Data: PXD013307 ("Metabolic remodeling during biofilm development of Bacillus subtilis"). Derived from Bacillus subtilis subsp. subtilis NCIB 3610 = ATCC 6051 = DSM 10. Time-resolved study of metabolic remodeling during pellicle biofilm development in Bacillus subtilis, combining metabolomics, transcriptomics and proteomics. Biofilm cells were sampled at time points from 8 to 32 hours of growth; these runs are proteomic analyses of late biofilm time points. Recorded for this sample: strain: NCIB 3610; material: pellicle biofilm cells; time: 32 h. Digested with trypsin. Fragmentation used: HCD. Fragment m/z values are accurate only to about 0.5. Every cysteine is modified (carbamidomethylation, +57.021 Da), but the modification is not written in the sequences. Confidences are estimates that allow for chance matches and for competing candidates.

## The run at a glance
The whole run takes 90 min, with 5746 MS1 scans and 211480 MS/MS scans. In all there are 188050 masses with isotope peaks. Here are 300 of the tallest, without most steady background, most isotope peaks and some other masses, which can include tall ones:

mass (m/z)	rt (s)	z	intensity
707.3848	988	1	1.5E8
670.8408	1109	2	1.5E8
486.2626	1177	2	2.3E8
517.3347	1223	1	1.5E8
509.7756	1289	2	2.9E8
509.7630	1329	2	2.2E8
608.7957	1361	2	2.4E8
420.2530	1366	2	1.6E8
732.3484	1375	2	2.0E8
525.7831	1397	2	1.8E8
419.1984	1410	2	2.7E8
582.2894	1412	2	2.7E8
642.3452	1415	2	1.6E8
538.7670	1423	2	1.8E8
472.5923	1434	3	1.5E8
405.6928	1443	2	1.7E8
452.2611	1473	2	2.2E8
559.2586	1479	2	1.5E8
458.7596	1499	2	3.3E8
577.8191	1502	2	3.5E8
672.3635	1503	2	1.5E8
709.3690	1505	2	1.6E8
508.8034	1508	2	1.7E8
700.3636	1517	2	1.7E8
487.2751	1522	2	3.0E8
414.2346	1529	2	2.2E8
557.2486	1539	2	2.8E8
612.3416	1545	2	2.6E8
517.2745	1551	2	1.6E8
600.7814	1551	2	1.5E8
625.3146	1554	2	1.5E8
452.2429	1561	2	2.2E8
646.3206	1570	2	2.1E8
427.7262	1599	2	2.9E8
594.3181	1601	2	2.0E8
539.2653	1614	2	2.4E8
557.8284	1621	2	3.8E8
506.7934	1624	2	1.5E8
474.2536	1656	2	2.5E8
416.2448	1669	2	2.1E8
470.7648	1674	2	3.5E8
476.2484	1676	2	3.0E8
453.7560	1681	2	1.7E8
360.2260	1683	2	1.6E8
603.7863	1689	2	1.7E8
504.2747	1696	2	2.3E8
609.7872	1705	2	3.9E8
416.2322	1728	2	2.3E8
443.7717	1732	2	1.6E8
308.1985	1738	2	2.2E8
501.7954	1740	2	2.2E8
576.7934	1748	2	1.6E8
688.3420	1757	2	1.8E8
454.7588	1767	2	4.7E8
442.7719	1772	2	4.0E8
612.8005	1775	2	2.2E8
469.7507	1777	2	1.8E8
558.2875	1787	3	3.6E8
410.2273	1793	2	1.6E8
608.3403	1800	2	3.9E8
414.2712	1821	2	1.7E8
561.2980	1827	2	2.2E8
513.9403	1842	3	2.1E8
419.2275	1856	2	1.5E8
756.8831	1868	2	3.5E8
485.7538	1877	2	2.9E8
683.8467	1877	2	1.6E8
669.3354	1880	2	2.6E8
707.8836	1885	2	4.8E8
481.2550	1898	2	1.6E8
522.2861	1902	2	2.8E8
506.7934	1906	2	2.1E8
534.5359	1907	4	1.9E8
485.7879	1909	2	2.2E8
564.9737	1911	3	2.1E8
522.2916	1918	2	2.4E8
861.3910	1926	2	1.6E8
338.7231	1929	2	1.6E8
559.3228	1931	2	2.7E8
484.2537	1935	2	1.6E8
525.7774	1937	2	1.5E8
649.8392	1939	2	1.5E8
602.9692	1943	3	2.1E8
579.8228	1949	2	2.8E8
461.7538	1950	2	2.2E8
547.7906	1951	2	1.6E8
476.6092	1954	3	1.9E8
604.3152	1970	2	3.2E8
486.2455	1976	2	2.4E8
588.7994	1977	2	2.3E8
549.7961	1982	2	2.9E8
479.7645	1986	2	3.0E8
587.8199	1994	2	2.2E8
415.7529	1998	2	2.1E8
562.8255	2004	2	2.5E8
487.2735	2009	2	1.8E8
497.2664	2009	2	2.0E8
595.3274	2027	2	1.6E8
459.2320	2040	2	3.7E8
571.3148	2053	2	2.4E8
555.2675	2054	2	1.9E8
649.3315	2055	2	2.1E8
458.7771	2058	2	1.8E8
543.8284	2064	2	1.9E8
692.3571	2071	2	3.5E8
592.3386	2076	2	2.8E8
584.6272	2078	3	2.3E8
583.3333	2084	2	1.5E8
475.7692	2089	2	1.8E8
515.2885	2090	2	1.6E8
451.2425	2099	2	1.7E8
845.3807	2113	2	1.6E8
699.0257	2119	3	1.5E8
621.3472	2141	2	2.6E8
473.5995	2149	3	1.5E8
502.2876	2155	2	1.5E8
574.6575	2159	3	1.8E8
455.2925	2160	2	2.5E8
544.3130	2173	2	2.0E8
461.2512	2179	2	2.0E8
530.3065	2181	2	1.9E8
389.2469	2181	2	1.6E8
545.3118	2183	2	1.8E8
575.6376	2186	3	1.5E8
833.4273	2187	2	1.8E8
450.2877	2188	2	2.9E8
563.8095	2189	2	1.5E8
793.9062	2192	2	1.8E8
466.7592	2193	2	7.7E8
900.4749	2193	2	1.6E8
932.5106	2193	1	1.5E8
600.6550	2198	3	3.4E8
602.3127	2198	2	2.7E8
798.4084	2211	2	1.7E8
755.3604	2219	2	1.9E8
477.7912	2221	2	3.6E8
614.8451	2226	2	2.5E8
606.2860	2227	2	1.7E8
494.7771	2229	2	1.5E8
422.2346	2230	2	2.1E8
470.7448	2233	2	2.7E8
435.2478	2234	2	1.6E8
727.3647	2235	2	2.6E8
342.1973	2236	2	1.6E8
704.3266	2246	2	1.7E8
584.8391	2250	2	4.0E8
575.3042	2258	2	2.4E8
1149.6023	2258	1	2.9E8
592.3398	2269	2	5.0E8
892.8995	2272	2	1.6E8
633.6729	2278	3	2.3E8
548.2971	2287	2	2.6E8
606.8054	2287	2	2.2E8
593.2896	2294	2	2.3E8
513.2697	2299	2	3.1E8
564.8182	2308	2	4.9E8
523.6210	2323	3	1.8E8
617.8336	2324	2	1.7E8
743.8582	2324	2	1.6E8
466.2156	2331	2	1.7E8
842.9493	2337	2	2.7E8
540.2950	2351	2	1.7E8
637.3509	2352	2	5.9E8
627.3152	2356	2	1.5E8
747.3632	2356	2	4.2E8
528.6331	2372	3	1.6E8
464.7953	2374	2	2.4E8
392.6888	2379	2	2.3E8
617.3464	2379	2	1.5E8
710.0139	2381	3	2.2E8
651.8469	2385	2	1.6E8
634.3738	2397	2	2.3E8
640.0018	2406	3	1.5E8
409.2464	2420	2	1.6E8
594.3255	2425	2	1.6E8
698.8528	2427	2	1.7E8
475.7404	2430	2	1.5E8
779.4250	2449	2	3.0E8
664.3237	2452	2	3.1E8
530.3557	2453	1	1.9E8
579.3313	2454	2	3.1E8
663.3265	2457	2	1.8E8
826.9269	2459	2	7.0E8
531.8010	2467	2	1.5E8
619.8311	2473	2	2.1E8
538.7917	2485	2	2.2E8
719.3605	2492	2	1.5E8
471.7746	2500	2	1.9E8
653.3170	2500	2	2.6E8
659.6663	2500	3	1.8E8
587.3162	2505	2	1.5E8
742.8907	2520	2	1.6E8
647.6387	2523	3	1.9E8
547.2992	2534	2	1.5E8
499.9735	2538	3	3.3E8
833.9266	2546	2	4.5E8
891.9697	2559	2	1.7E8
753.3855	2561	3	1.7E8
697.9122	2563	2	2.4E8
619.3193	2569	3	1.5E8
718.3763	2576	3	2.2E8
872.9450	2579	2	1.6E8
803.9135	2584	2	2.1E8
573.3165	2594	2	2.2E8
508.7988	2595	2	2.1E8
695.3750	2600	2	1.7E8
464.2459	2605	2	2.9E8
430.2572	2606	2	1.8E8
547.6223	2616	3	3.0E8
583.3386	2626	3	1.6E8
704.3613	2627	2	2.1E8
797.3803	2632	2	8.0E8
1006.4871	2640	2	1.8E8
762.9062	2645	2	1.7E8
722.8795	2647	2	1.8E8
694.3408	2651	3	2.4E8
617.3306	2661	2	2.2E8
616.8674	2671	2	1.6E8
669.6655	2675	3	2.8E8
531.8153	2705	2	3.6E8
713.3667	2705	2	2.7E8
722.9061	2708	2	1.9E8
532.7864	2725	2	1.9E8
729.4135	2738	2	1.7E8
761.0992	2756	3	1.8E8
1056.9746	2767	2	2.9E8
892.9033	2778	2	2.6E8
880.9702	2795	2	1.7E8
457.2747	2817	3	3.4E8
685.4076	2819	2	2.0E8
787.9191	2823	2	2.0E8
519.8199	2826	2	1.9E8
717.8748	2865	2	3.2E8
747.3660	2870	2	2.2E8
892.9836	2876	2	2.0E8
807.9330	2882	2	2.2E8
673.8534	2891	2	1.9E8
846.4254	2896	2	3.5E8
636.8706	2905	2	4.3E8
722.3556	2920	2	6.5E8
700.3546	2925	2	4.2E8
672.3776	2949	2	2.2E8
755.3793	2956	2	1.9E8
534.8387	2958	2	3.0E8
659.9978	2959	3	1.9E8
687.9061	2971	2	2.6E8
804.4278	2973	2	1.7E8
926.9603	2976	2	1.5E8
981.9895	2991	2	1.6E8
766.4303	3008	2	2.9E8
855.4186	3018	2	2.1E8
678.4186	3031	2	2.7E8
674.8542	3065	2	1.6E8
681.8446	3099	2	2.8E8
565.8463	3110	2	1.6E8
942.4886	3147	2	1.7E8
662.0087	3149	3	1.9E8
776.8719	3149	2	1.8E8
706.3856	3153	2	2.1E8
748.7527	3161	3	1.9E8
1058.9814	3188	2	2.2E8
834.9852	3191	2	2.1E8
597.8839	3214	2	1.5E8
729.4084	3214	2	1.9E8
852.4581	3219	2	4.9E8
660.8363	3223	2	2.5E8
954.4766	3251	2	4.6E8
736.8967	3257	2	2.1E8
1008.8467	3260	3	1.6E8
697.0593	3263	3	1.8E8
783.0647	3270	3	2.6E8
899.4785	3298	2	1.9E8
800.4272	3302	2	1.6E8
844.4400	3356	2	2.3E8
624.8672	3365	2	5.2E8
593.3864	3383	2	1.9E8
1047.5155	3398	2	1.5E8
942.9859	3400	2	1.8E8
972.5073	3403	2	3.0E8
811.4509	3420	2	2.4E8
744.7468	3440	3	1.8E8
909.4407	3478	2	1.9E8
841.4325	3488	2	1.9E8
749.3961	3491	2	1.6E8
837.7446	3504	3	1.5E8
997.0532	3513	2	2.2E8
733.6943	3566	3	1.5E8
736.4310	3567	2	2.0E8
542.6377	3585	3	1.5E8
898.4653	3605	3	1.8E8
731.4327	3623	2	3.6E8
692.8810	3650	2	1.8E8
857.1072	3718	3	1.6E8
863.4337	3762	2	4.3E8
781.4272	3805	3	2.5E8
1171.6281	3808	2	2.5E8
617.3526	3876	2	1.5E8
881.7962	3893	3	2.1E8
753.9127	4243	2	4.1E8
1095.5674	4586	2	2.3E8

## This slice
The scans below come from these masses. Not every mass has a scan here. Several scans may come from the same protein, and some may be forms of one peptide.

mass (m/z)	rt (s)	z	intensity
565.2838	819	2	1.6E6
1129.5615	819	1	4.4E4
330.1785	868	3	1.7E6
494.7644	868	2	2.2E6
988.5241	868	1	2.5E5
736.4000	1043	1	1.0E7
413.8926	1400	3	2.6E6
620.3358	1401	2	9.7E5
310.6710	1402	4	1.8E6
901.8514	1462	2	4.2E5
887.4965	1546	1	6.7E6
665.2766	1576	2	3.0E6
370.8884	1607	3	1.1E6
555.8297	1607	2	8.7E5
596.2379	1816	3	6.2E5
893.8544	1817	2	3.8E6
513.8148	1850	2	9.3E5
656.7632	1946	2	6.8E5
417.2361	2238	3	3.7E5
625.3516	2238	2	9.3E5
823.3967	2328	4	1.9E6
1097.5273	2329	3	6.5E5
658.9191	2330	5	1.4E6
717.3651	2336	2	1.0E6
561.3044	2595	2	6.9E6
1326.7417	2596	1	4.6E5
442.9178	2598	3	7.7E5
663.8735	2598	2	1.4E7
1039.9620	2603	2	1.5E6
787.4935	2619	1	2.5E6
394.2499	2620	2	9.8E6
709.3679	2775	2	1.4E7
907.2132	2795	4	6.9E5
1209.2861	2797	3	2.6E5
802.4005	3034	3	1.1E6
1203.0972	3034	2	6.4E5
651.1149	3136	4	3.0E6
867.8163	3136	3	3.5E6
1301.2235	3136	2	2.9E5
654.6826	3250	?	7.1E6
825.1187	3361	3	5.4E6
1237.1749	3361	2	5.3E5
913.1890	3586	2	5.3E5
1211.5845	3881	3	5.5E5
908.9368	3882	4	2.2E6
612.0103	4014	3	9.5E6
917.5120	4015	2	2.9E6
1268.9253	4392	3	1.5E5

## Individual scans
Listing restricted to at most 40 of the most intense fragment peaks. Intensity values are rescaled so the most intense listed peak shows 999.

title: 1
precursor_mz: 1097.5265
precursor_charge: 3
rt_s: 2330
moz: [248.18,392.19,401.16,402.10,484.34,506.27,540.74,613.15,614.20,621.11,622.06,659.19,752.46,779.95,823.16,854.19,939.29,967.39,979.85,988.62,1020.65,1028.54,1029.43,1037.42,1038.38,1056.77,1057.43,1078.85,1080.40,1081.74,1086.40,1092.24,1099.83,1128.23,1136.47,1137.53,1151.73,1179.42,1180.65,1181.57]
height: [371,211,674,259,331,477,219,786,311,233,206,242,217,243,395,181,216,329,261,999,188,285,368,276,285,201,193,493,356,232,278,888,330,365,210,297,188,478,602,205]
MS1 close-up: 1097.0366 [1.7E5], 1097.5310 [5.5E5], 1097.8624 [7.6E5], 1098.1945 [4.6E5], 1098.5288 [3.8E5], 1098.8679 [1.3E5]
Proposed peptide: ERDPDIQIIVHPECSHEVVTLSDDNGSTK
Est. probability: 99%
Source protein: Quinolinate synthase (nadA, Q9KWZ1)
What each peak is: 248.18 (y2); 392.19 (y4); 401.16 (b3); 402.10 (b3 13C); 484.34 (b8++); 506.27 (y5); 540.74 (b9++); 613.15 (b5); 614.20 (b5 13C); 621.11 (y6); 659.19 (y18+++ or b11++); 823.16 (y8); 854.19 (b7); 939.29 (y17++); 967.39 (b8); 1028.54 (b17++); 1037.42 (y10); 1056.77 (y19++); 1080.40 (b9); 1136.47 (y11); 1179.42 (b10)

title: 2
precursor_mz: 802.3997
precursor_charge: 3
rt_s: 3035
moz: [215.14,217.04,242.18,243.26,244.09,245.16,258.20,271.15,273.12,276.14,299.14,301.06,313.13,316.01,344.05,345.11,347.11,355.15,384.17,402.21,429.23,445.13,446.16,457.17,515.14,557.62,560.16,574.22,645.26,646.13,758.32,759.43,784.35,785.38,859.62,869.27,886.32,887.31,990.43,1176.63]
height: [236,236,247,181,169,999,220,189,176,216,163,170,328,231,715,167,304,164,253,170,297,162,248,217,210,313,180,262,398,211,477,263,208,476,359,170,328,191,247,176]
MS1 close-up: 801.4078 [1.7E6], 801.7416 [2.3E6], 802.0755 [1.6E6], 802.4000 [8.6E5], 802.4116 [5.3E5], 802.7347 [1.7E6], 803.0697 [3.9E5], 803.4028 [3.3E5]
Proposed peptide: DEVIQFADQTGDSLQLAQVAEK
Est. probability: 90%
Source protein: Quinolinate synthase (nadA, Q9KWZ1)
What each peak is: 217.04 (a2); 245.16 (b2); 276.14 (y2); 316.01 (a3); 344.05 (b3); 347.11 (y3); 429.23 (y4-NH3 or a4); 446.16 (y4); 457.17 (b4); 574.22 (y5); 645.26 (y6); 646.13 (y6 13C); 758.32 (y7); 759.43 (y7 13C); 785.38 (b7-H2O); 886.32 (y8); 887.31 (y8 13C)

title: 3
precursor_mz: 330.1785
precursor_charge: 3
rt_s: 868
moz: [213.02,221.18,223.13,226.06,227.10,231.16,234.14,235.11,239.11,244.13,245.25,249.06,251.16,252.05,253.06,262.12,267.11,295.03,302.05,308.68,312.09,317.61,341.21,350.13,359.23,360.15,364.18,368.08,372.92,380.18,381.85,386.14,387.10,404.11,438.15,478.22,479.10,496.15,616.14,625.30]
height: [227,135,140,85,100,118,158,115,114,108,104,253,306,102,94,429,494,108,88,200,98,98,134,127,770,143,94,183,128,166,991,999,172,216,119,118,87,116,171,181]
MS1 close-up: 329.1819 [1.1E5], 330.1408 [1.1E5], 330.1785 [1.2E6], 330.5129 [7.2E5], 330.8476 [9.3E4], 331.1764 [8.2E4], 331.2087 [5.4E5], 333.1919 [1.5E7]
Proposed peptide: IIHEHPDK
Est. probability: 99%
Source protein: Quinolinate synthase (nadA, Q9KWZ1)
What each peak is: 227.10 (b2); 262.12 (y2); 341.21 (y3-H2O); 359.23 (y3); 360.15 (y3 13C); 364.18 (b3 or b6++); 381.85 (y6++); 438.15 (y7++); 496.15 (y4); 625.30 (y5)

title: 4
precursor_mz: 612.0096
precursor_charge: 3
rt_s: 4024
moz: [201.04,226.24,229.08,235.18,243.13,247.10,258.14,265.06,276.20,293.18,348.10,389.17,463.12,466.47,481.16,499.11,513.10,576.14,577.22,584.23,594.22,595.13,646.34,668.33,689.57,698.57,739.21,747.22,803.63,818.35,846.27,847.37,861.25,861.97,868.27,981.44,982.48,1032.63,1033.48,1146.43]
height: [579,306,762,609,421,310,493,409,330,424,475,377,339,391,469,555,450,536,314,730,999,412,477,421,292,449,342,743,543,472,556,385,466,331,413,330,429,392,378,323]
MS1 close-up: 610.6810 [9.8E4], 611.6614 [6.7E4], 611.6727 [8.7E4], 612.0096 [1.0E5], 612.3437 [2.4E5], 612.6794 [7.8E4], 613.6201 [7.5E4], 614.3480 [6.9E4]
Proposed peptide: IDLPHLLWSLEQIEK
Est. probability: 99%
Source protein: Quinolinate synthase (nadA, Q9KWZ1)
What each peak is: 201.04 (a2); 229.08 (b2); 276.20 (y2); 389.17 (y3); 576.14 (b5); 646.34 (y5); 689.57 (y11-H2O++ or b6); 698.57 (y11++); 747.22 (y12++); 803.63 (y13++); 846.27 (y7); 847.37 (y7 13C); 861.25 (y14++); 1032.63 (y8)

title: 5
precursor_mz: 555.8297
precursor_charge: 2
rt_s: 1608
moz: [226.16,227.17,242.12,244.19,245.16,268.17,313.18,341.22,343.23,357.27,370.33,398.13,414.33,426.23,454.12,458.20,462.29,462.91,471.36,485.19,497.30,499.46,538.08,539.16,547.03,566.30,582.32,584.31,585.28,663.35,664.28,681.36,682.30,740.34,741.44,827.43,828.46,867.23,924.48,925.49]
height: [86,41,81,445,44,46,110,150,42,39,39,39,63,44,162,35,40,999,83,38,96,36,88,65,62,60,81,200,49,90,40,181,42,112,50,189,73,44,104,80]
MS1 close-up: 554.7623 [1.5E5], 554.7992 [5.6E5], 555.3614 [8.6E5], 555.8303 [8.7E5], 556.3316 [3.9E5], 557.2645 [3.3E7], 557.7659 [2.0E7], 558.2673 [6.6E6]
Proposed peptide: GEPSGVIKVPK
Est. probability: 99%
Source protein: Quinolinate synthase (nadA, Q9KWZ1)
What each peak is: 226.16 (y2-H2O); 244.19 (y2); 343.23 (y3); 414.33 (y8++); 462.91 (y9++); 471.36 (y4); 566.30 (y5-H2O); 584.31 (y5); 585.28 (y5 13C); 740.34 (y7); 741.44 (y7 13C); 827.43 (y8); 828.46 (y8 13C); 924.48 (y9)

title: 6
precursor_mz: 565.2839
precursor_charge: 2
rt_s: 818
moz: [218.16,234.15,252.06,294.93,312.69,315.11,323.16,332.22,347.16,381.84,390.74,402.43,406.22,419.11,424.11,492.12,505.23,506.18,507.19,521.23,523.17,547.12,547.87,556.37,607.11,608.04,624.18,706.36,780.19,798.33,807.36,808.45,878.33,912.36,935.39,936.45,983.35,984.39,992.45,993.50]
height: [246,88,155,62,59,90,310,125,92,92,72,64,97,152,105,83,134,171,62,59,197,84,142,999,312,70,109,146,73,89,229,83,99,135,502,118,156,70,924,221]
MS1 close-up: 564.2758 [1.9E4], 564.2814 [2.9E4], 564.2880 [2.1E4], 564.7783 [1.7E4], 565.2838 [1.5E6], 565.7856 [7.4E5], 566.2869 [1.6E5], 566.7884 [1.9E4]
Proposed peptide: HGGATVTSSNAK
Est. probability: 99%
Source protein: Quinolinate synthase (nadA, Q9KWZ1)
What each peak is: 218.16 (y2); 234.15 (b3-H2O); 252.06 (b3); 312.69 (b7++); 315.11 (y3-NH3); 323.16 (b4); 332.22 (y3); 390.74 (b9-H2O++); 406.22 (b5-H2O); 419.11 (y4); 424.11 (b5); 492.12 (b11++); 505.23 (b6-H2O); 506.18 (y5); 507.19 (y5 13C); 523.17 (b6); 556.37 (precursor-H2O++); 607.11 (y6); 608.04 (y6 13C); 624.18 (b7); 706.36 (y7); 780.19 (b9-H2O); 798.33 (b9); 807.36 (y8); 808.45 (y8 13C); 878.33 (y9); 912.36 (b10); 935.39 (y10); 936.45 (y10 13C); 983.35 (b11); 984.39 (b11 13C); 992.45 (y11); 993.50 (y11 13C)

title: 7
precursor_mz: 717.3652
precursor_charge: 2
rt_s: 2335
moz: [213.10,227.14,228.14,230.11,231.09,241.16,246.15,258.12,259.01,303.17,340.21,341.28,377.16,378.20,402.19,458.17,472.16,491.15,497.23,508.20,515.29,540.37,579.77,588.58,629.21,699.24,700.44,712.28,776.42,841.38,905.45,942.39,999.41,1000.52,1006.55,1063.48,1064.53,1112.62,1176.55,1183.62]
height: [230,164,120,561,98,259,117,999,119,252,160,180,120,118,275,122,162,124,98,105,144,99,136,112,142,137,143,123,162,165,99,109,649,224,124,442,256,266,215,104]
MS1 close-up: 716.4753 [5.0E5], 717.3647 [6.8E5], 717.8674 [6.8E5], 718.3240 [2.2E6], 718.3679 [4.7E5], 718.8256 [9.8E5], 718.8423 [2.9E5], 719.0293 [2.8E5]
Proposed peptide: WAIGTEM[+15.9949]NLVQR
Est. probability: 99%
Source protein: Quinolinate synthase (nadA, Q9KWZ1)
What each peak is: 230.11 (a2); 258.12 (b2); 303.17 (y2); 402.19 (y3); 497.23 (y4-H2O); 515.29 (y4); 629.21 (y5); 776.42 (y6); 905.45 (y7); 1006.55 (y8); 1063.48 (y9); 1064.53 (y9 13C); 1176.55 (y10)

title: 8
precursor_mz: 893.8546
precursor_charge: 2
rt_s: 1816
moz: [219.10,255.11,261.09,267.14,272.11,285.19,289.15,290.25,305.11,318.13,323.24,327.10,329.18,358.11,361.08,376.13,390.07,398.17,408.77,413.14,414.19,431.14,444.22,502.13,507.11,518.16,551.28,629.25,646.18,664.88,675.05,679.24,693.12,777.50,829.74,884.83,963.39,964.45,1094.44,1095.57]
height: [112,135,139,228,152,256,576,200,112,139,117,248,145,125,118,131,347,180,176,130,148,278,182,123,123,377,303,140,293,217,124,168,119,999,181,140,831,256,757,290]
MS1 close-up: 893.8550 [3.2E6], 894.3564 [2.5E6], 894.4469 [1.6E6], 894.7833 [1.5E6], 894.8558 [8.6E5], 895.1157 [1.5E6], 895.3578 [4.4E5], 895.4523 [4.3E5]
Proposed peptide: AGCSMADMADMQQTNR
Est. probability: 99%
Source protein: Quinolinate synthase (nadA, Q9KWZ1)
What each peak is: 261.09 (a3); 289.15 (y2 or b3); 358.11 (b4-H2O); 376.13 (b4); 390.07 (y3); 507.11 (b5); 518.16 (y4); 629.25 (y5-NH3); 646.18 (y5); 675.05 (b7-H2O); 693.12 (b7); 777.50 (y6); 829.74 (y14++); 884.83 (precursor-H2O++); 963.39 (y8); 964.45 (y8 13C); 1094.44 (y9); 1095.57 (y9 13C)

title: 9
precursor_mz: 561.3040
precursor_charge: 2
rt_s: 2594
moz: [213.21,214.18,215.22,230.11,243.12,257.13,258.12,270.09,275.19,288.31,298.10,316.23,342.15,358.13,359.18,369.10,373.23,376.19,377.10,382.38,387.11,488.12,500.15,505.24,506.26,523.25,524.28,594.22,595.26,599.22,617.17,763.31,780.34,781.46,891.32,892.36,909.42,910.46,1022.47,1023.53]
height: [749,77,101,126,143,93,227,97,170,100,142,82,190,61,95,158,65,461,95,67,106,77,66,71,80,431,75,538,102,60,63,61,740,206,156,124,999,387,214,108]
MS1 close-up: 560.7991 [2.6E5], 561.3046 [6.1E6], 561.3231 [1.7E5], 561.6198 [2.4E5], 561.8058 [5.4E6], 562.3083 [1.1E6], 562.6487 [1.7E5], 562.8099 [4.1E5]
Proposed peptide: VLEWAFTQK
Est. probability: 99%
Source protein: Quinolinate synthase (nadA, Q9KWZ1)
What each peak is: 213.21 (b2); 257.13 (y2-H2O); 258.12 (y2-NH3); 275.19 (y2); 298.10 (y5++); 342.15 (b3); 358.13 (y3-H2O); 359.18 (y3-NH3); 376.19 (y3); 377.10 (y3 13C); 505.24 (y4-H2O); 506.26 (y4-NH3); 523.25 (y4); 524.28 (y4 13C); 594.22 (y5); 595.26 (y5 13C); 599.22 (b5); 763.31 (y6-NH3); 780.34 (y6); 781.46 (y6 13C); 891.32 (y7-H2O); 909.42 (y7); 910.46 (y7 13C); 1022.47 (y8); 1023.53 (y8 13C)

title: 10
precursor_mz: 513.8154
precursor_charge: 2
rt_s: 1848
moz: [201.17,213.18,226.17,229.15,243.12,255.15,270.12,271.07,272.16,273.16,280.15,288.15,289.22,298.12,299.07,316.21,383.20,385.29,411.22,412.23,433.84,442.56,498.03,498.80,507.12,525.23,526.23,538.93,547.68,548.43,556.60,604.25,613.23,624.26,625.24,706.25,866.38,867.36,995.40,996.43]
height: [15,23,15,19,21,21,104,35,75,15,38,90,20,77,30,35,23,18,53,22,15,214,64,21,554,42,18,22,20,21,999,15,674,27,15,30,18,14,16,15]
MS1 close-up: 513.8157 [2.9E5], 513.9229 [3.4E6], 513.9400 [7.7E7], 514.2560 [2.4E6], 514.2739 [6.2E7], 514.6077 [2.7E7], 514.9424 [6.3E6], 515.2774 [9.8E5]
Proposed peptide: no peptide assigned

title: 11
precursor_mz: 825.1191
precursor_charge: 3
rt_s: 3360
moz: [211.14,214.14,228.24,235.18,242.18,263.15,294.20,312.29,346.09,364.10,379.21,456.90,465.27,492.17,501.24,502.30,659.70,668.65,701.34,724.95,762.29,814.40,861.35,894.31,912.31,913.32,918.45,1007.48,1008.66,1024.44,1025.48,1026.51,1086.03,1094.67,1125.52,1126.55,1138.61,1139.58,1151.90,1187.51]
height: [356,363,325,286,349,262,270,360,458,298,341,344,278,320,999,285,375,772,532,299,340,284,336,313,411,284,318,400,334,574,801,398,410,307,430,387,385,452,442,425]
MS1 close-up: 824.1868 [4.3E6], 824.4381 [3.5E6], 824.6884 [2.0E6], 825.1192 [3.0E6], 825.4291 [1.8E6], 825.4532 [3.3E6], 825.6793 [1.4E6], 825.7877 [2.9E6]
Proposed peptide: LQHIFGDTIIPLTYVNSTAEIK
Est. probability: 99%
Source protein: Quinolinate synthase (nadA, Q9KWZ1)
What each peak is: 214.14 (a2); 242.18 (b2); 379.21 (b3); 456.90 (b8++); 492.17 (b4); 668.65 (y12++); 724.95 (y13++); 762.29 (y7); 861.35 (y8); 912.31 (b8); 913.32 (b8 13C); 918.45 (y17++); 1024.44 (y9); 1025.48 (b9); 1026.51 (b9 13C); 1125.52 (y10); 1126.55 (y10 13C); 1138.61 (b10)

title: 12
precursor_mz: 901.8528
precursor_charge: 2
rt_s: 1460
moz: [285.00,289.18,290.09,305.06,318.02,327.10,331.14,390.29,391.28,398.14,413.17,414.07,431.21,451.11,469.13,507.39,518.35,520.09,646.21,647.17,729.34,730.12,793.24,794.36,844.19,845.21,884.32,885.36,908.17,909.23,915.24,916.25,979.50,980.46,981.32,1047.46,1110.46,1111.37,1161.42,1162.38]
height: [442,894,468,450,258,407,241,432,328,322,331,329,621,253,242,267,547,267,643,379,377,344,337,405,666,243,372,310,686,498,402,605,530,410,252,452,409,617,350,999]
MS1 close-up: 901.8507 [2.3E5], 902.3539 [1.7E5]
Compared with scan 8, this peptide measures about 16.00 Da heavier. Shared peaks include scan 8's b5, y3 and y4. Moved by the same mass: that scan's y8 to 979.50, y9 to 1110.46.
Proposed peptide: AGCSMADMADM[+15.9949]QQTNR
Est. probability: 99%
Source protein: Quinolinate synthase (nadA, Q9KWZ1)
What each peak is: 289.18 (y2 or b3); 390.29 (y3); 507.39 (b5); 518.35 (y4); 979.50 (y8); 980.46 (y8 13C); 1110.46 (y9)

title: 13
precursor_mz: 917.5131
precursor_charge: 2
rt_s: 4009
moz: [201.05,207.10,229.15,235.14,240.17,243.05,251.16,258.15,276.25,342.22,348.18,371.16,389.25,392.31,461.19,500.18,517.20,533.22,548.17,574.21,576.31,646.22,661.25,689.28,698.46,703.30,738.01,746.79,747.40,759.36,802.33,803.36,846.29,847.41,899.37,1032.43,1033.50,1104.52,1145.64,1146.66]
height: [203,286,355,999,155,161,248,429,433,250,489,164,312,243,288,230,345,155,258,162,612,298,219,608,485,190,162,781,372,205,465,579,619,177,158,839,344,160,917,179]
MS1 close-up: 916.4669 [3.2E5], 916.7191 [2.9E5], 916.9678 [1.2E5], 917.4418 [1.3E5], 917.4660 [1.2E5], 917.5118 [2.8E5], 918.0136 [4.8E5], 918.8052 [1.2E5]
Same neutral mass as scan 4, in a different charge state and at about the same time. Shared peaks include scan 4's y2, y3, y5, y7, y8, y11++, y12++ and y13++.
Proposed peptide: IDLPHLLWSLEQIEK
Est. probability: 99%
Source protein: Quinolinate synthase (nadA, Q9KWZ1)
What each peak is: 201.05 (a2); 229.15 (b2); 276.25 (y2); 342.22 (b3); 371.16 (y3-H2O); 389.25 (y3); 500.18 (y4-NH3); 517.20 (y4); 548.17 (a5); 576.31 (b5); 646.22 (y5); 661.25 (a6); 689.28 (b6); 698.46 (y11++); 738.01 (y12-H2O++); 746.79 (y12++); 759.36 (y6); 802.33 (b7); 803.36 (y13++); 846.29 (y7); 847.41 (y7 13C); 1032.43 (y8); 1033.50 (y8 13C); 1145.64 (y9); 1146.66 (y9 13C)

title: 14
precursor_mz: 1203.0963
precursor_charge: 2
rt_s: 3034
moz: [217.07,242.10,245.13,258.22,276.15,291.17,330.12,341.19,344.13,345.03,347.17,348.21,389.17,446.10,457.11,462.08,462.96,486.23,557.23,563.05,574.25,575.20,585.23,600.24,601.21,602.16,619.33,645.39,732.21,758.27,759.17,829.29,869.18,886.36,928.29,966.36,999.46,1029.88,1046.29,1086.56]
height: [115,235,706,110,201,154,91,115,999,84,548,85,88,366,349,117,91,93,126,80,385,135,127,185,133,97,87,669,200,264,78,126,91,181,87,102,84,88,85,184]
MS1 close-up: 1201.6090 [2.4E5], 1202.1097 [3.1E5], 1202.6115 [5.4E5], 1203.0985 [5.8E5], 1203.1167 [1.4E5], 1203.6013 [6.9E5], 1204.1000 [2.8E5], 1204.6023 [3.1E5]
The same neutral mass as scan 2, in a different charge state and at about the same time. Shared peaks include that scan's b4, y2, y3, y4, y5, y6, y7 and y8.
Proposed peptide: DEVIQFADQTGDSLQLAQVAEK
Est. probability: 99%
Source protein: Quinolinate synthase (nadA, Q9KWZ1)
What each peak is: 217.07 (a2); 245.13 (b2); 276.15 (y2); 330.12 (y3-NH3); 344.13 (b3); 347.17 (y3); 446.10 (y4); 457.11 (b4); 557.23 (a5 or y5-NH3); 574.25 (y5); 575.20 (y5 13C); 585.23 (b5); 645.39 (y6); 732.21 (b6); 758.27 (y7); 759.17 (y7 13C); 886.36 (y8); 999.46 (y9); 1046.29 (b9); 1086.56 (y10)

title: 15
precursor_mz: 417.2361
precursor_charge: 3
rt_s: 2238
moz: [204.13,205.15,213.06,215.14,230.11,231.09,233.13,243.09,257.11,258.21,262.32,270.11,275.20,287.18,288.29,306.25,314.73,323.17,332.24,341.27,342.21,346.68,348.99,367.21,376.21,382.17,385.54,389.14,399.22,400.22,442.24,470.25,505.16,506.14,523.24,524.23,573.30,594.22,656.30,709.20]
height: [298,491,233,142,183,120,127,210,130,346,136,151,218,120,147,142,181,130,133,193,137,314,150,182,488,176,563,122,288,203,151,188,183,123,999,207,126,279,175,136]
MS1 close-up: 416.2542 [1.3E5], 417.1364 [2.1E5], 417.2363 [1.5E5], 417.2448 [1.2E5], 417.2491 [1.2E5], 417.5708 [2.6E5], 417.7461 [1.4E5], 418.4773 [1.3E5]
Compared with scan 9, this peptide measures about 128.09 Da heavier. Shared peaks include scan 9's y2, y3, y4 and y5. Shifted by that mass: that scan's b2 to 341.27 (b3 here), b3 to 470.25 (b4 here).
Proposed peptide: KVLEWAFTQK
Est. probability: 99%
Source protein: Quinolinate synthase (nadA, Q9KWZ1)
What each peak is: 257.11 (y2-H2O); 275.20 (y2); 323.17 (b3-H2O); 341.27 (b3); 376.21 (y3); 442.24 (a4); 470.25 (b4); 523.24 (y4); 524.23 (y4 13C); 594.22 (y5); 656.30 (b5)

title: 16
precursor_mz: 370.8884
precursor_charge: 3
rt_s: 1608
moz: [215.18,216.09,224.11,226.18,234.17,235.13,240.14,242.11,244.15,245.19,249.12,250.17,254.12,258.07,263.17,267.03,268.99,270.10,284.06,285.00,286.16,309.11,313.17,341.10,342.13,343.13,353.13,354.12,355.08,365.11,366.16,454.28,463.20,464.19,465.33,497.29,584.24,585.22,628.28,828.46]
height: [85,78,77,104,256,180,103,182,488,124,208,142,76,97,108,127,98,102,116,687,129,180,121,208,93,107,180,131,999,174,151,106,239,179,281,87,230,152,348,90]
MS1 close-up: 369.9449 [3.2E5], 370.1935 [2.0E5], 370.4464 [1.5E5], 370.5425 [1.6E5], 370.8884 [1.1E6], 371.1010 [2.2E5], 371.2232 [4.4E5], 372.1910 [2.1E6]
The same neutral mass as scan 5, in a different charge state and at about the same time. Shared peaks include that scan's y2, y3, y5 and y9++.
Proposed peptide: GEPSGVIKVPK
Est. probability: 99%
Source protein: Quinolinate synthase (nadA, Q9KWZ1)
What each peak is: 226.18 (y2-H2O); 244.15 (y2); 284.06 (b3); 309.11 (y9+++); 343.13 (y3); 353.13 (b4-H2O); 365.11 (precursor-H2O+++); 463.20 (y9++); 584.24 (y5)

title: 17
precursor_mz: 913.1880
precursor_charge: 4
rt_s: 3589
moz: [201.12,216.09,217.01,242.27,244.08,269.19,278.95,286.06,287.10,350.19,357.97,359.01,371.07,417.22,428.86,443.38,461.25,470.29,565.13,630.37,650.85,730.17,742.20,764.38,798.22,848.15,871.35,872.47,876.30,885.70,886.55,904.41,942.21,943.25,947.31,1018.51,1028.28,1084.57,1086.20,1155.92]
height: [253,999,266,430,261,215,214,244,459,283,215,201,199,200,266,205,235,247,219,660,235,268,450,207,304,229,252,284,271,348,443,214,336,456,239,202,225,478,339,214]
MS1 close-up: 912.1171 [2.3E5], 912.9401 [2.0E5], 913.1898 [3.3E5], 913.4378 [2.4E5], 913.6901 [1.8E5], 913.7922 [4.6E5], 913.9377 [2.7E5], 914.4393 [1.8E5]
Proposed peptide: NTAYDLGIALEDMAVWDPM[+15.9949]KDELVAESGHTNVK as its M+1 isotope
Est. probability: 85%
Source protein: Quinolinate synthase (nadA, Q9KWZ1)
What each peak is: 216.09 (b2); 269.19 (b3-H2O); 287.10 (b3); 461.25 (y4); 565.13 (b5); 742.20 (y7); 848.15 (b8); 871.35 (y8); 885.70 (y16++); 942.21 (y9); 943.25 (y17++); 1086.20 (y19++)

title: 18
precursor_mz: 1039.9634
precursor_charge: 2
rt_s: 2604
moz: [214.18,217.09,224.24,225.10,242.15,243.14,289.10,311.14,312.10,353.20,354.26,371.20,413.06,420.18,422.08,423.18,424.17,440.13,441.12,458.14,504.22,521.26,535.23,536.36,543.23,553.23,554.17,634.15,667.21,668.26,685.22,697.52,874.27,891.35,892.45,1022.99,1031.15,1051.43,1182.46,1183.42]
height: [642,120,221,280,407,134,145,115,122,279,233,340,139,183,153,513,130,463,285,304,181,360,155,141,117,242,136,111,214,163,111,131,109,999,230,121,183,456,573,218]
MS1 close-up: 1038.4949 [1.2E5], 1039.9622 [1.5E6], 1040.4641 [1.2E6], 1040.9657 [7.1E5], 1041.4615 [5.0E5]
Proposed peptide: QIESLNPDMCPCLTMNR
Est. probability: 99%
Source protein: Quinolinate synthase (nadA, Q9KWZ1)
What each peak is: 214.18 (a2); 224.24 (b2-H2O); 225.10 (b2-NH3); 242.15 (b2); 289.10 (y2); 353.20 (b3-H2O); 371.20 (b3); 420.18 (y3); 440.13 (b4-H2O); 458.14 (b4); 504.22 (y4-NH3); 521.26 (y4); 543.23 (a5); 553.23 (b5-H2O); 685.22 (b6); 891.35 (y7); 892.45 (y7 13C); 1031.15 (precursor-H2O++); 1051.43 (y8); 1182.46 (y9); 1183.42 (y9 13C)

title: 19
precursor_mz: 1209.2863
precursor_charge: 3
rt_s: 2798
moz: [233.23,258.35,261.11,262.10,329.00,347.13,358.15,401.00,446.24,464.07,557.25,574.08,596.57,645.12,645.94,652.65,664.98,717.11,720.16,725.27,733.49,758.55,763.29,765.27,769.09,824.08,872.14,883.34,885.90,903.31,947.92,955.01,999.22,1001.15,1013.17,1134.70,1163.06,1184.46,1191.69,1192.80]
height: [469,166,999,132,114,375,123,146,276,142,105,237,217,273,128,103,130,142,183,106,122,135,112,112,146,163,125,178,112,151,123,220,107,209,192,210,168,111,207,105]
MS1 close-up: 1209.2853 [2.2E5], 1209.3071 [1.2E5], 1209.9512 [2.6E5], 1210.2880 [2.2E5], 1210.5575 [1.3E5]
Compared with scan 14, the neutral mass is about 1220.66 Da heavier. Shared peaks include that scan's y3, y4, y5, y6 and y7.
Proposed peptide: LFIPGHHYQKDEVIQFADQTGDSLQLAQVAEK
Est. probability: 90%
Source protein: Quinolinate synthase (nadA, Q9KWZ1)
What each peak is: 233.23 (a2); 261.11 (b2); 347.13 (y3); 446.24 (y4); 557.25 (y5-NH3); 574.08 (y5); 645.12 (y6); 645.94 (y6 13C); 733.49 (b12++); 758.55 (y7); 1184.46 (b20++ or y11-NH3)

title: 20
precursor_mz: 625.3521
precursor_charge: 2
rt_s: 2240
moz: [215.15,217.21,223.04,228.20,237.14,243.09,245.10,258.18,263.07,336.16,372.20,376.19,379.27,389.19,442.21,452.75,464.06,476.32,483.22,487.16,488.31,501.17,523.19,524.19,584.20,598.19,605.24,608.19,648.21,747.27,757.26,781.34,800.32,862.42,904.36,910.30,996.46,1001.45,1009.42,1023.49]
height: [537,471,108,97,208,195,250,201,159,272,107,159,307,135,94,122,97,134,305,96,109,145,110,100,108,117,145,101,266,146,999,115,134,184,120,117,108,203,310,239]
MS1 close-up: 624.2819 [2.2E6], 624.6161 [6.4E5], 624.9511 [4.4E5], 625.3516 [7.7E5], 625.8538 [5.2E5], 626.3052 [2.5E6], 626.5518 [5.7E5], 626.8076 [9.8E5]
Proposed peptide: KVLEWAFTQK
Est. probability: 90%
Source protein: Quinolinate synthase (nadA, Q9KWZ1)
What each peak is: 228.20 (b2); 258.18 (y2-NH3); 376.19 (y3); 442.21 (a4); 523.19 (y4)

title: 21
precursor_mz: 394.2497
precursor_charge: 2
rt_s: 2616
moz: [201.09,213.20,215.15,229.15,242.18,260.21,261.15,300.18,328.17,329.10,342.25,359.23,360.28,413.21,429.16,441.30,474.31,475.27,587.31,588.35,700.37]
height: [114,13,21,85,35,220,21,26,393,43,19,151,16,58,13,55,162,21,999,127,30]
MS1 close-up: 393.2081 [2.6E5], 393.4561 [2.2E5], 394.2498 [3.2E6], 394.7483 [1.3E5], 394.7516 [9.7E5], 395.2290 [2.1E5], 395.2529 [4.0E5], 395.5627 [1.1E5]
Proposed peptide: SILDVIK
Est. probability: 90%
Competing matches: SLIDVLK (10%)
Leucine and isoleucine cannot be told apart here.
Source protein: Quinolinate synthase (nadA, Q9KWZ1) (or a close relative)
What each peak is for the leading candidate: 201.09 (b2); 242.18 (y2-H2O); 260.21 (y2); 342.25 (y3-NH3); 359.23 (y3); 360.28 (y3 13C); 429.16 (b4); 474.31 (y4); 475.27 (y4 13C); 587.31 (y5); 588.35 (y5 13C); 700.37 (y6)

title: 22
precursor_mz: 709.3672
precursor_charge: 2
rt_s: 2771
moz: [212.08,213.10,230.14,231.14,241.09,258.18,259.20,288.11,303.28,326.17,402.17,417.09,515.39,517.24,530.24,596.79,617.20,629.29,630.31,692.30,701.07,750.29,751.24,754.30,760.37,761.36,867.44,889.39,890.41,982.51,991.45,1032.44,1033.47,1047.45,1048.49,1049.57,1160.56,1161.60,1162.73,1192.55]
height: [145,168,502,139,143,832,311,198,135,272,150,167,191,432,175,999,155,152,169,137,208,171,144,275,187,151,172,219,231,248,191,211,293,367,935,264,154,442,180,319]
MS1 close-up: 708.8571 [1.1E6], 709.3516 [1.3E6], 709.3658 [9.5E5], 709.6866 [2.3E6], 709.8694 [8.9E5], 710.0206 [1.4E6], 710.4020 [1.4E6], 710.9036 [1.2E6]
Relative to scan 7, this peptide measures about 16.00 Da lighter. Shared peaks include scan 7's b2, y2, y3, y4 and y5. Moved by the same mass: scan 7's y6 to 760.37, y7 to 889.39, y9 to 1047.45, y10 to 1160.56.
Proposed peptide: WAIGTEMNLVQR
Est. probability: 99%
Source protein: Quinolinate synthase (nadA, Q9KWZ1)
What each peak is: 230.14 (a2); 241.09 (b2-NH3); 258.18 (b2); 303.28 (y2); 402.17 (y3); 515.39 (y4); 629.29 (y5); 630.31 (a6); 760.37 (y6); 889.39 (y7); 1047.45 (y9); 1160.56 (y10)

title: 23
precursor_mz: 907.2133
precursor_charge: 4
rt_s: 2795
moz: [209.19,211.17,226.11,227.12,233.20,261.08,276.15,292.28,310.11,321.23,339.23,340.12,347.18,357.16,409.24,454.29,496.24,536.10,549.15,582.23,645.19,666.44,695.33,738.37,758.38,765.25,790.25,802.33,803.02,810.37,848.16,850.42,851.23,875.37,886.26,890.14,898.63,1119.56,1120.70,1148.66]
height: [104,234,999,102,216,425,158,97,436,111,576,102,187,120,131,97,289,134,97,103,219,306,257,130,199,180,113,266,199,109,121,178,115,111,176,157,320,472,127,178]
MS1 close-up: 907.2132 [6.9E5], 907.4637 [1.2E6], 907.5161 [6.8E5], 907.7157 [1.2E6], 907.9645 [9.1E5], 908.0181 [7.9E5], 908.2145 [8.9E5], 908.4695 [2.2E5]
Same neutral mass as scan 19, at another charge and at about the same time. The peaks in common include scan 19's b2, y3, y6 and y7.
Proposed peptide: LFIPGHHYQKDEVIQFADQTGDSLQLAQVAEK
Est. probability: 90%
Source protein: Quinolinate synthase (nadA, Q9KWZ1)
What each peak is: 233.20 (a2); 261.08 (b2); 276.15 (y2); 347.18 (y3); 645.19 (y6); 758.38 (y7); 790.25 (b20+++); 802.33 (b7); 886.26 (y8)

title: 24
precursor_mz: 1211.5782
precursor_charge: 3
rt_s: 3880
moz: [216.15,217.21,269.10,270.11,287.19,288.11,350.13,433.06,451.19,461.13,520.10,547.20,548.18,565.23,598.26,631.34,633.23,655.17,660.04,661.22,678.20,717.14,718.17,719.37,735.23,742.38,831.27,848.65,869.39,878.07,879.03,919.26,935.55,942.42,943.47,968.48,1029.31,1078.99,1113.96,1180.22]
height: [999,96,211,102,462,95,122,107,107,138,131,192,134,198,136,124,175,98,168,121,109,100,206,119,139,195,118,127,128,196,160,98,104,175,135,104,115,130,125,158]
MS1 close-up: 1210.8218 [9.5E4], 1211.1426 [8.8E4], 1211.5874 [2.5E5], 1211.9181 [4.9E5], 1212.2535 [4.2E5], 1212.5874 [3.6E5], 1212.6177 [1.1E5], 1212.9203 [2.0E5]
Proposed peptide: NTAYDLGIALEDMAVWDPMKDELVAESGHTNVK
Est. probability: 90%
Source protein: Quinolinate synthase (nadA, Q9KWZ1)
What each peak is: 216.15 (b2); 269.10 (b3-H2O); 287.19 (b3); 461.13 (y4); 547.20 (b5-H2O); 565.23 (b5); 598.26 (y5); 655.17 (y6); 678.20 (b6); 735.23 (b7); 742.38 (y7); 878.07 (y16++); 919.26 (b9); 935.55 (y17++); 942.42 (y9); 943.47 (y9 13C); 1113.96 (y20++)

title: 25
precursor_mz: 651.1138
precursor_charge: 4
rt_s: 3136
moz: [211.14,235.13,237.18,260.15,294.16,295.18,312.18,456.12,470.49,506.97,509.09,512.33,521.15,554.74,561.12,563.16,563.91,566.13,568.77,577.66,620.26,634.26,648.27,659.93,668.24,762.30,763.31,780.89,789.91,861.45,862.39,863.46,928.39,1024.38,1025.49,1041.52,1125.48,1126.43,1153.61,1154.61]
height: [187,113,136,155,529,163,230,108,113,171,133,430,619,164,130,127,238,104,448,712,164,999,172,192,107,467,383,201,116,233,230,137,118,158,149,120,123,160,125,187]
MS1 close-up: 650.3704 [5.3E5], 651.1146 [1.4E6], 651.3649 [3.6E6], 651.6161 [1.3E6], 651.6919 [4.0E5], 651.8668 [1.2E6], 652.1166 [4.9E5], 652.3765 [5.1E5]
Against scan 11, this peptide measures about 128.09 Da heavier. The peaks in common include that scan's y7, y8, y9, y10 and y12++. Moved by the same mass, divided by the ion's charge: scan 11's b4 to 620.26 (b5 here), b8++ to 521.15 (b9++ here), b9 to 1153.61 (b10 here).
Proposed peptide: KLQHIFGDTIIPLTYVNSTAEIK
Est. probability: 99%
Source protein: Quinolinate synthase (nadA, Q9KWZ1)
What each peak is: 260.15 (y2); 470.49 (b8++); 521.15 (b9++); 561.12 (y5); 563.16 (y10++); 577.66 (b10++); 620.26 (b5); 634.26 (b11++); 648.27 (y6); 668.24 (y12++); 762.30 (y7); 789.91 (b14++); 861.45 (y8); 1024.38 (y9); 1125.48 (y10); 1153.61 (b10)

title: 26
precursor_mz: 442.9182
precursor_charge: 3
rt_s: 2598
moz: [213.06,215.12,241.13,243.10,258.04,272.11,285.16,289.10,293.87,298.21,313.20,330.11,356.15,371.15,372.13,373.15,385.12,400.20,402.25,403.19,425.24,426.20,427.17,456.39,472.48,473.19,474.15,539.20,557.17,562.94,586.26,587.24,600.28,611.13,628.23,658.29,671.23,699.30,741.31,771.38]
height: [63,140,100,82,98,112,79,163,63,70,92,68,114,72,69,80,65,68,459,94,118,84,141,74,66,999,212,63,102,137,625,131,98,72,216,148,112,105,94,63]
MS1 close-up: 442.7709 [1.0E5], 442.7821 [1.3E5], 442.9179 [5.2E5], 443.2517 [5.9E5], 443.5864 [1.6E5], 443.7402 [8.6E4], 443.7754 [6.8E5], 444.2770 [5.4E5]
Proposed peptide: AIQEDALLALNR
Est. probability: 99%
Source protein: Quinolinate synthase (nadA, Q9KWZ1)
What each peak is: 272.11 (y2-NH3); 285.16 (a3); 289.10 (y2); 313.20 (b3); 371.15 (b7++); 385.12 (y3-NH3); 402.25 (y3); 403.19 (y3 13C); 473.19 (y4); 474.15 (y4 13C); 539.20 (b5-H2O); 557.17 (b5); 562.94 (y10-H2O++); 586.26 (y5); 587.24 (y5 13C); 628.23 (b6); 699.30 (y6); 741.31 (b7)

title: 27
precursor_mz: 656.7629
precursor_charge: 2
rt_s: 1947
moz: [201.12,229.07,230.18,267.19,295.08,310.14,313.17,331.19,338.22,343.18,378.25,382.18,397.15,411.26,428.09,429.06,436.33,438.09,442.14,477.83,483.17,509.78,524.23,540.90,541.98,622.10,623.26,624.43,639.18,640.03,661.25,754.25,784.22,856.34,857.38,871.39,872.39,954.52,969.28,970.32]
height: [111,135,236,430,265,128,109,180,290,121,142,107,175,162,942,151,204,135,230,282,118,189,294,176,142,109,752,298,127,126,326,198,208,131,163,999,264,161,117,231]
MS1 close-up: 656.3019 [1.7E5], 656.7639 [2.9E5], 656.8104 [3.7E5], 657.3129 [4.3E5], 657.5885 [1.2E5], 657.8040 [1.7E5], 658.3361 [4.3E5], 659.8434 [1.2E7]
Proposed peptide: [-17.0265]-QSNDMMPESYK
Est. probability: 99%
Source protein: Quinolinate synthase (nadA, Q9KWZ1)
What each peak is: 295.08 (b3-H2O); 310.14 (y2); 313.17 (b3); 397.15 (y3); 411.26 (b4-NH3); 428.09 (b4); 429.06 (b4 13C); 623.26 (y5); 624.43 (y5 13C); 754.25 (y6)

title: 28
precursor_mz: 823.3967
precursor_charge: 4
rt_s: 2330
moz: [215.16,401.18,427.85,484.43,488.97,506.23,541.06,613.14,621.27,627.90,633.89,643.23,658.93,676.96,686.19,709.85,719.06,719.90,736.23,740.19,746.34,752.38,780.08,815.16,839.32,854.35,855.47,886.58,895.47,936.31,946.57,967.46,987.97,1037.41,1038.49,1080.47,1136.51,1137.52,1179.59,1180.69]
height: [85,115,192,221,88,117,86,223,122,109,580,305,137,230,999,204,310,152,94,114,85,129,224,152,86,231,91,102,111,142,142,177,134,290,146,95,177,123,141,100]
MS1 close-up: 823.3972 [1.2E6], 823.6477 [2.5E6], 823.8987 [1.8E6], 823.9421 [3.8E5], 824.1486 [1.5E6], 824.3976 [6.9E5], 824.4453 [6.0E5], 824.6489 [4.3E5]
Same neutral mass as scan 1, at another charge and at about the same time. The peaks in common include scan 1's b8++, b9, b9++, b10, y5, y6, y10 and y11.
Proposed peptide: ERDPDIQIIVHPECSHEVVTLSDDNGSTK
Est. probability: 99%
Source protein: Quinolinate synthase (nadA, Q9KWZ1)
What each peak is: 401.18 (b3); 427.85 (b7++); 484.43 (b8++); 506.23 (y5); 541.06 (b9++); 613.14 (b5); 621.27 (y6); 643.23 (b16+++); 658.93 (b11++ or y18+++); 686.19 (b17+++); 719.06 (b18+++); 736.23 (y7); 854.35 (b7); 855.47 (b7 13C); 886.58 (b15-H2O++); 895.47 (b15++); 936.31 (y9); 967.46 (b8); 987.97 (y18++); 1037.41 (y10); 1038.49 (y10 13C); 1080.47 (b9); 1136.51 (y11); 1137.52 (y11 13C); 1179.59 (b10); 1180.69 (b10 13C)

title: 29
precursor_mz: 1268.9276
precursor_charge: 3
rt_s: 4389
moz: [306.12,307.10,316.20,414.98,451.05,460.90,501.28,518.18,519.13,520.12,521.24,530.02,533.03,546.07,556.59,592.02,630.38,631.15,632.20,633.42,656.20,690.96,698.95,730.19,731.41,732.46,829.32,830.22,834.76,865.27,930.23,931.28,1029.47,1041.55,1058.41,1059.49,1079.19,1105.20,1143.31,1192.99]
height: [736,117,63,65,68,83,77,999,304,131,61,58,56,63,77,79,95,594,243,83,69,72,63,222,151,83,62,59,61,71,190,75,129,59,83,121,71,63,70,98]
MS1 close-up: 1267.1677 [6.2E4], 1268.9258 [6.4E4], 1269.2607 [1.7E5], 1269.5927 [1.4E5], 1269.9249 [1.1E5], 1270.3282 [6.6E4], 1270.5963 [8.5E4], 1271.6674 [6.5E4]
Proposed peptide: EADYIVFCGVHFMAETADMLTSEQQTVVLPDMR as its M+1 isotope
Est. probability: 85%
Source protein: Quinolinate synthase (nadA, Q9KWZ1)
What each peak is: 306.12 (y2); 414.98 (y7++); 451.05 (a4); 460.90 (b4-H2O); 518.18 (y4); 519.13 (y4 13C); 592.02 (b5); 631.15 (y5); 632.20 (y5 13C); 730.19 (y6); 829.32 (y7); 930.23 (y8); 931.28 (y8 13C); 1058.41 (y9); 1192.99 (b21-H2O++ or b21-NH3++)

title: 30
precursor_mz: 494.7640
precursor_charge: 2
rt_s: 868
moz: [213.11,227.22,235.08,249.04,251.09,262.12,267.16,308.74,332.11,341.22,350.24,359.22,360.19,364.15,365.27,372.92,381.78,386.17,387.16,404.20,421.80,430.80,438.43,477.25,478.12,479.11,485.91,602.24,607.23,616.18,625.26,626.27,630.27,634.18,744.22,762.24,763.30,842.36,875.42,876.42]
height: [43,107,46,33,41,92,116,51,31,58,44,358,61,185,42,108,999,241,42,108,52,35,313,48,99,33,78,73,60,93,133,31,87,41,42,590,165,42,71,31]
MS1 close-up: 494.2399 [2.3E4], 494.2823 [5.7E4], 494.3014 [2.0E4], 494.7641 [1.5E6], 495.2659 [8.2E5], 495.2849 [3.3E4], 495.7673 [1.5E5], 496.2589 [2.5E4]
Same neutral mass as scan 3, at another charge and at about the same time. Shared peaks include scan 3's b2, y2, y3, y5, y6++ and y7++.
Proposed peptide: IIHEHPDK
Est. probability: 99%
Source protein: Quinolinate synthase (nadA, Q9KWZ1)
What each peak is: 227.22 (b2); 262.12 (y2); 341.22 (y3-H2O); 359.22 (y3); 360.19 (y3 13C); 364.15 (b3); 365.27 (b3 13C); 381.78 (y6++); 438.43 (y7++); 478.12 (y4-H2O); 485.91 (precursor-H2O++); 607.23 (y5-H2O); 625.26 (y5); 626.27 (y5 13C); 630.27 (b5); 762.24 (y6); 763.30 (y6 13C); 842.36 (b7); 875.42 (y7); 876.42 (y7 13C)

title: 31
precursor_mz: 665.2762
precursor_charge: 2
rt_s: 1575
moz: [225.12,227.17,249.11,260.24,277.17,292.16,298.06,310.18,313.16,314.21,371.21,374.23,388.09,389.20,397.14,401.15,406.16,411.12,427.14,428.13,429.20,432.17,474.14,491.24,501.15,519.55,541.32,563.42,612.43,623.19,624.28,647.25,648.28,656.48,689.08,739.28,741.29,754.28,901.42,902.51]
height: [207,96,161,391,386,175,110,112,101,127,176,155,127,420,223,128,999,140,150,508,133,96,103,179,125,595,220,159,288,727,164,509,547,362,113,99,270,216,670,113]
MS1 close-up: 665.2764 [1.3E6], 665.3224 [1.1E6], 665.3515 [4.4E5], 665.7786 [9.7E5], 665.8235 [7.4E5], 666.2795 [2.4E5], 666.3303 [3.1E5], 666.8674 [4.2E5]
Relative to scan 27, this peptide measures about 17.03 Da heavier. Recurring here: scan 27's y2, y3, y5 and y6.
Proposed peptide: QSNDMMPESYK
Est. probability: 99%
Source protein: Quinolinate synthase (nadA, Q9KWZ1)
What each peak is: 292.16 (y2-H2O); 310.18 (y2); 313.16 (b3-NH3); 397.14 (y3); 427.14 (b4-H2O); 428.13 (b4-NH3); 429.20 (b4-NH3 13C); 623.19 (y5); 624.28 (y5 13C); 656.48 (precursor-H2O++); 689.08 (b6-H2O); 754.28 (y6)

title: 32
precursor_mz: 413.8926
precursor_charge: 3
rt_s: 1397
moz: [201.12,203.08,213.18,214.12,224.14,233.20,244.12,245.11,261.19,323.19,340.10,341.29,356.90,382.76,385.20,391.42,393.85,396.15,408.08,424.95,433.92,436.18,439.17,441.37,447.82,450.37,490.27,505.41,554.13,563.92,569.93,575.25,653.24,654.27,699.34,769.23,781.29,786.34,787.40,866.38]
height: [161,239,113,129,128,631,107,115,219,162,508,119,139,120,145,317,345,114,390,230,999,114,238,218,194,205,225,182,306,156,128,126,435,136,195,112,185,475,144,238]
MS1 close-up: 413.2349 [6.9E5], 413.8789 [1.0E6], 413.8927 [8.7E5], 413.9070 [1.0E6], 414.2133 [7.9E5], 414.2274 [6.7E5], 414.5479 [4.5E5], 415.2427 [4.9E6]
Proposed peptide: LFIPGHHYQK
Est. probability: 99%
Source protein: Quinolinate synthase (nadA, Q9KWZ1)
What each peak is: 233.20 (a2); 261.19 (b2); 356.90 (y5++); 385.20 (y6++); 408.08 (precursor-H2O+++); 433.92 (y7++); 490.27 (y8++); 563.92 (y9++); 575.25 (y4); 769.23 (y6); 866.38 (y7)

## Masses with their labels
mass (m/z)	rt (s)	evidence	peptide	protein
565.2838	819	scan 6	HGGATVTSSNAK	nadA
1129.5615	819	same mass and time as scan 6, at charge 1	HGGATVTSSNAK	nadA
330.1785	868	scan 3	IIHEHPDK	nadA
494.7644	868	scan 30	IIHEHPDK	nadA
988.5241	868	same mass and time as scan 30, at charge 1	IIHEHPDK	nadA
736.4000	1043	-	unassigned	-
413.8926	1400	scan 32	LFIPGHHYQK	nadA
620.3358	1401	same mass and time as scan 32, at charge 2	LFIPGHHYQK	nadA
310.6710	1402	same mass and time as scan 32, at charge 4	LFIPGHHYQK	nadA
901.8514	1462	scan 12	AGCSMADMADM[+15.9949]QQTNR	nadA
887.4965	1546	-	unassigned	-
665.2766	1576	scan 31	QSNDMMPESYK	nadA
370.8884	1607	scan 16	GEPSGVIKVPK	nadA
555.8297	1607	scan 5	GEPSGVIKVPK	nadA
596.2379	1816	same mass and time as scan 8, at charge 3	AGCSMADMADMQQTNR	nadA
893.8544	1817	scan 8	AGCSMADMADMQQTNR	nadA
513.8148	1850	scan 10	unassigned	-
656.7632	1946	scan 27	[-17.0265]-QSNDMMPESYK	nadA
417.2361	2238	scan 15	KVLEWAFTQK	nadA
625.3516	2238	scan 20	KVLEWAFTQK	nadA
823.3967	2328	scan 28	ERDPDIQIIVHPECSHEVVTLSDDNGSTK	nadA
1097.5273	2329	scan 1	ERDPDIQIIVHPECSHEVVTLSDDNGSTK	nadA
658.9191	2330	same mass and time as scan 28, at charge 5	ERDPDIQIIVHPECSHEVVTLSDDNGSTK	nadA
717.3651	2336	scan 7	WAIGTEM[+15.9949]NLVQR	nadA
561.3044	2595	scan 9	VLEWAFTQK	nadA
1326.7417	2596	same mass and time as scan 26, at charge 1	AIQEDALLALNR	nadA
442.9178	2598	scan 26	AIQEDALLALNR	nadA
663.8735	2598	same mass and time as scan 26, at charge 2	AIQEDALLALNR	nadA
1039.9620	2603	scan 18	QIESLNPDMCPCLTMNR	nadA
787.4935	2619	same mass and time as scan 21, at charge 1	SILDVIK	nadA (or a close relative)
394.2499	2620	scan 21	SILDVIK	nadA (or a close relative)
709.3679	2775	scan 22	WAIGTEMNLVQR	nadA
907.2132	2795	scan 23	LFIPGHHYQKDEVIQFADQTGDSLQLAQVAEK	nadA
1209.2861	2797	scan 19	LFIPGHHYQKDEVIQFADQTGDSLQLAQVAEK	nadA
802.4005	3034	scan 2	DEVIQFADQTGDSLQLAQVAEK	nadA
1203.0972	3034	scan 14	DEVIQFADQTGDSLQLAQVAEK	nadA
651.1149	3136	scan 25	KLQHIFGDTIIPLTYVNSTAEIK	nadA
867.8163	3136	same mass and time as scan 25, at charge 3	KLQHIFGDTIIPLTYVNSTAEIK	nadA
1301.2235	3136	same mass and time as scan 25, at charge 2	KLQHIFGDTIIPLTYVNSTAEIK	nadA
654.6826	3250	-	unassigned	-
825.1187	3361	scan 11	LQHIFGDTIIPLTYVNSTAEIK	nadA
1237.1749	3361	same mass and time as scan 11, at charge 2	LQHIFGDTIIPLTYVNSTAEIK	nadA
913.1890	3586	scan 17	NTAYDLGIALEDMAVWDPM[+15.9949]KDELVAESGHTNVK as its M+1 isotope	nadA
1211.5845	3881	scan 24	NTAYDLGIALEDMAVWDPMKDELVAESGHTNVK	nadA
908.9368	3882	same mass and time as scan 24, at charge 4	NTAYDLGIALEDMAVWDPMKDELVAESGHTNVK	nadA
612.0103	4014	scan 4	IDLPHLLWSLEQIEK	nadA
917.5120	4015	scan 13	IDLPHLLWSLEQIEK	nadA
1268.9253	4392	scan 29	EADYIVFCGVHFMAETADMLTSEQQTVVLPDMR as its M+1 isotope	nadA

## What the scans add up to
- Scans 1, 2, 3, 4, 5, 6, 7, 8, 9, 11, 12, 13, 14, 15, 16, 17, 18, 19, 20, 21, 22, 23, 24, 25, 26, 27, 28, 29, 30, 31 and 32: 20 peptides of Quinolinate synthase (nadA, Q9KWZ1). These scans cover residues 2-19, 41-72, 75-123, 127-149, 155-176, 190-222, 246-274 and 289-363 of its 368 residues. 1 of the peptides could also come from a close relative.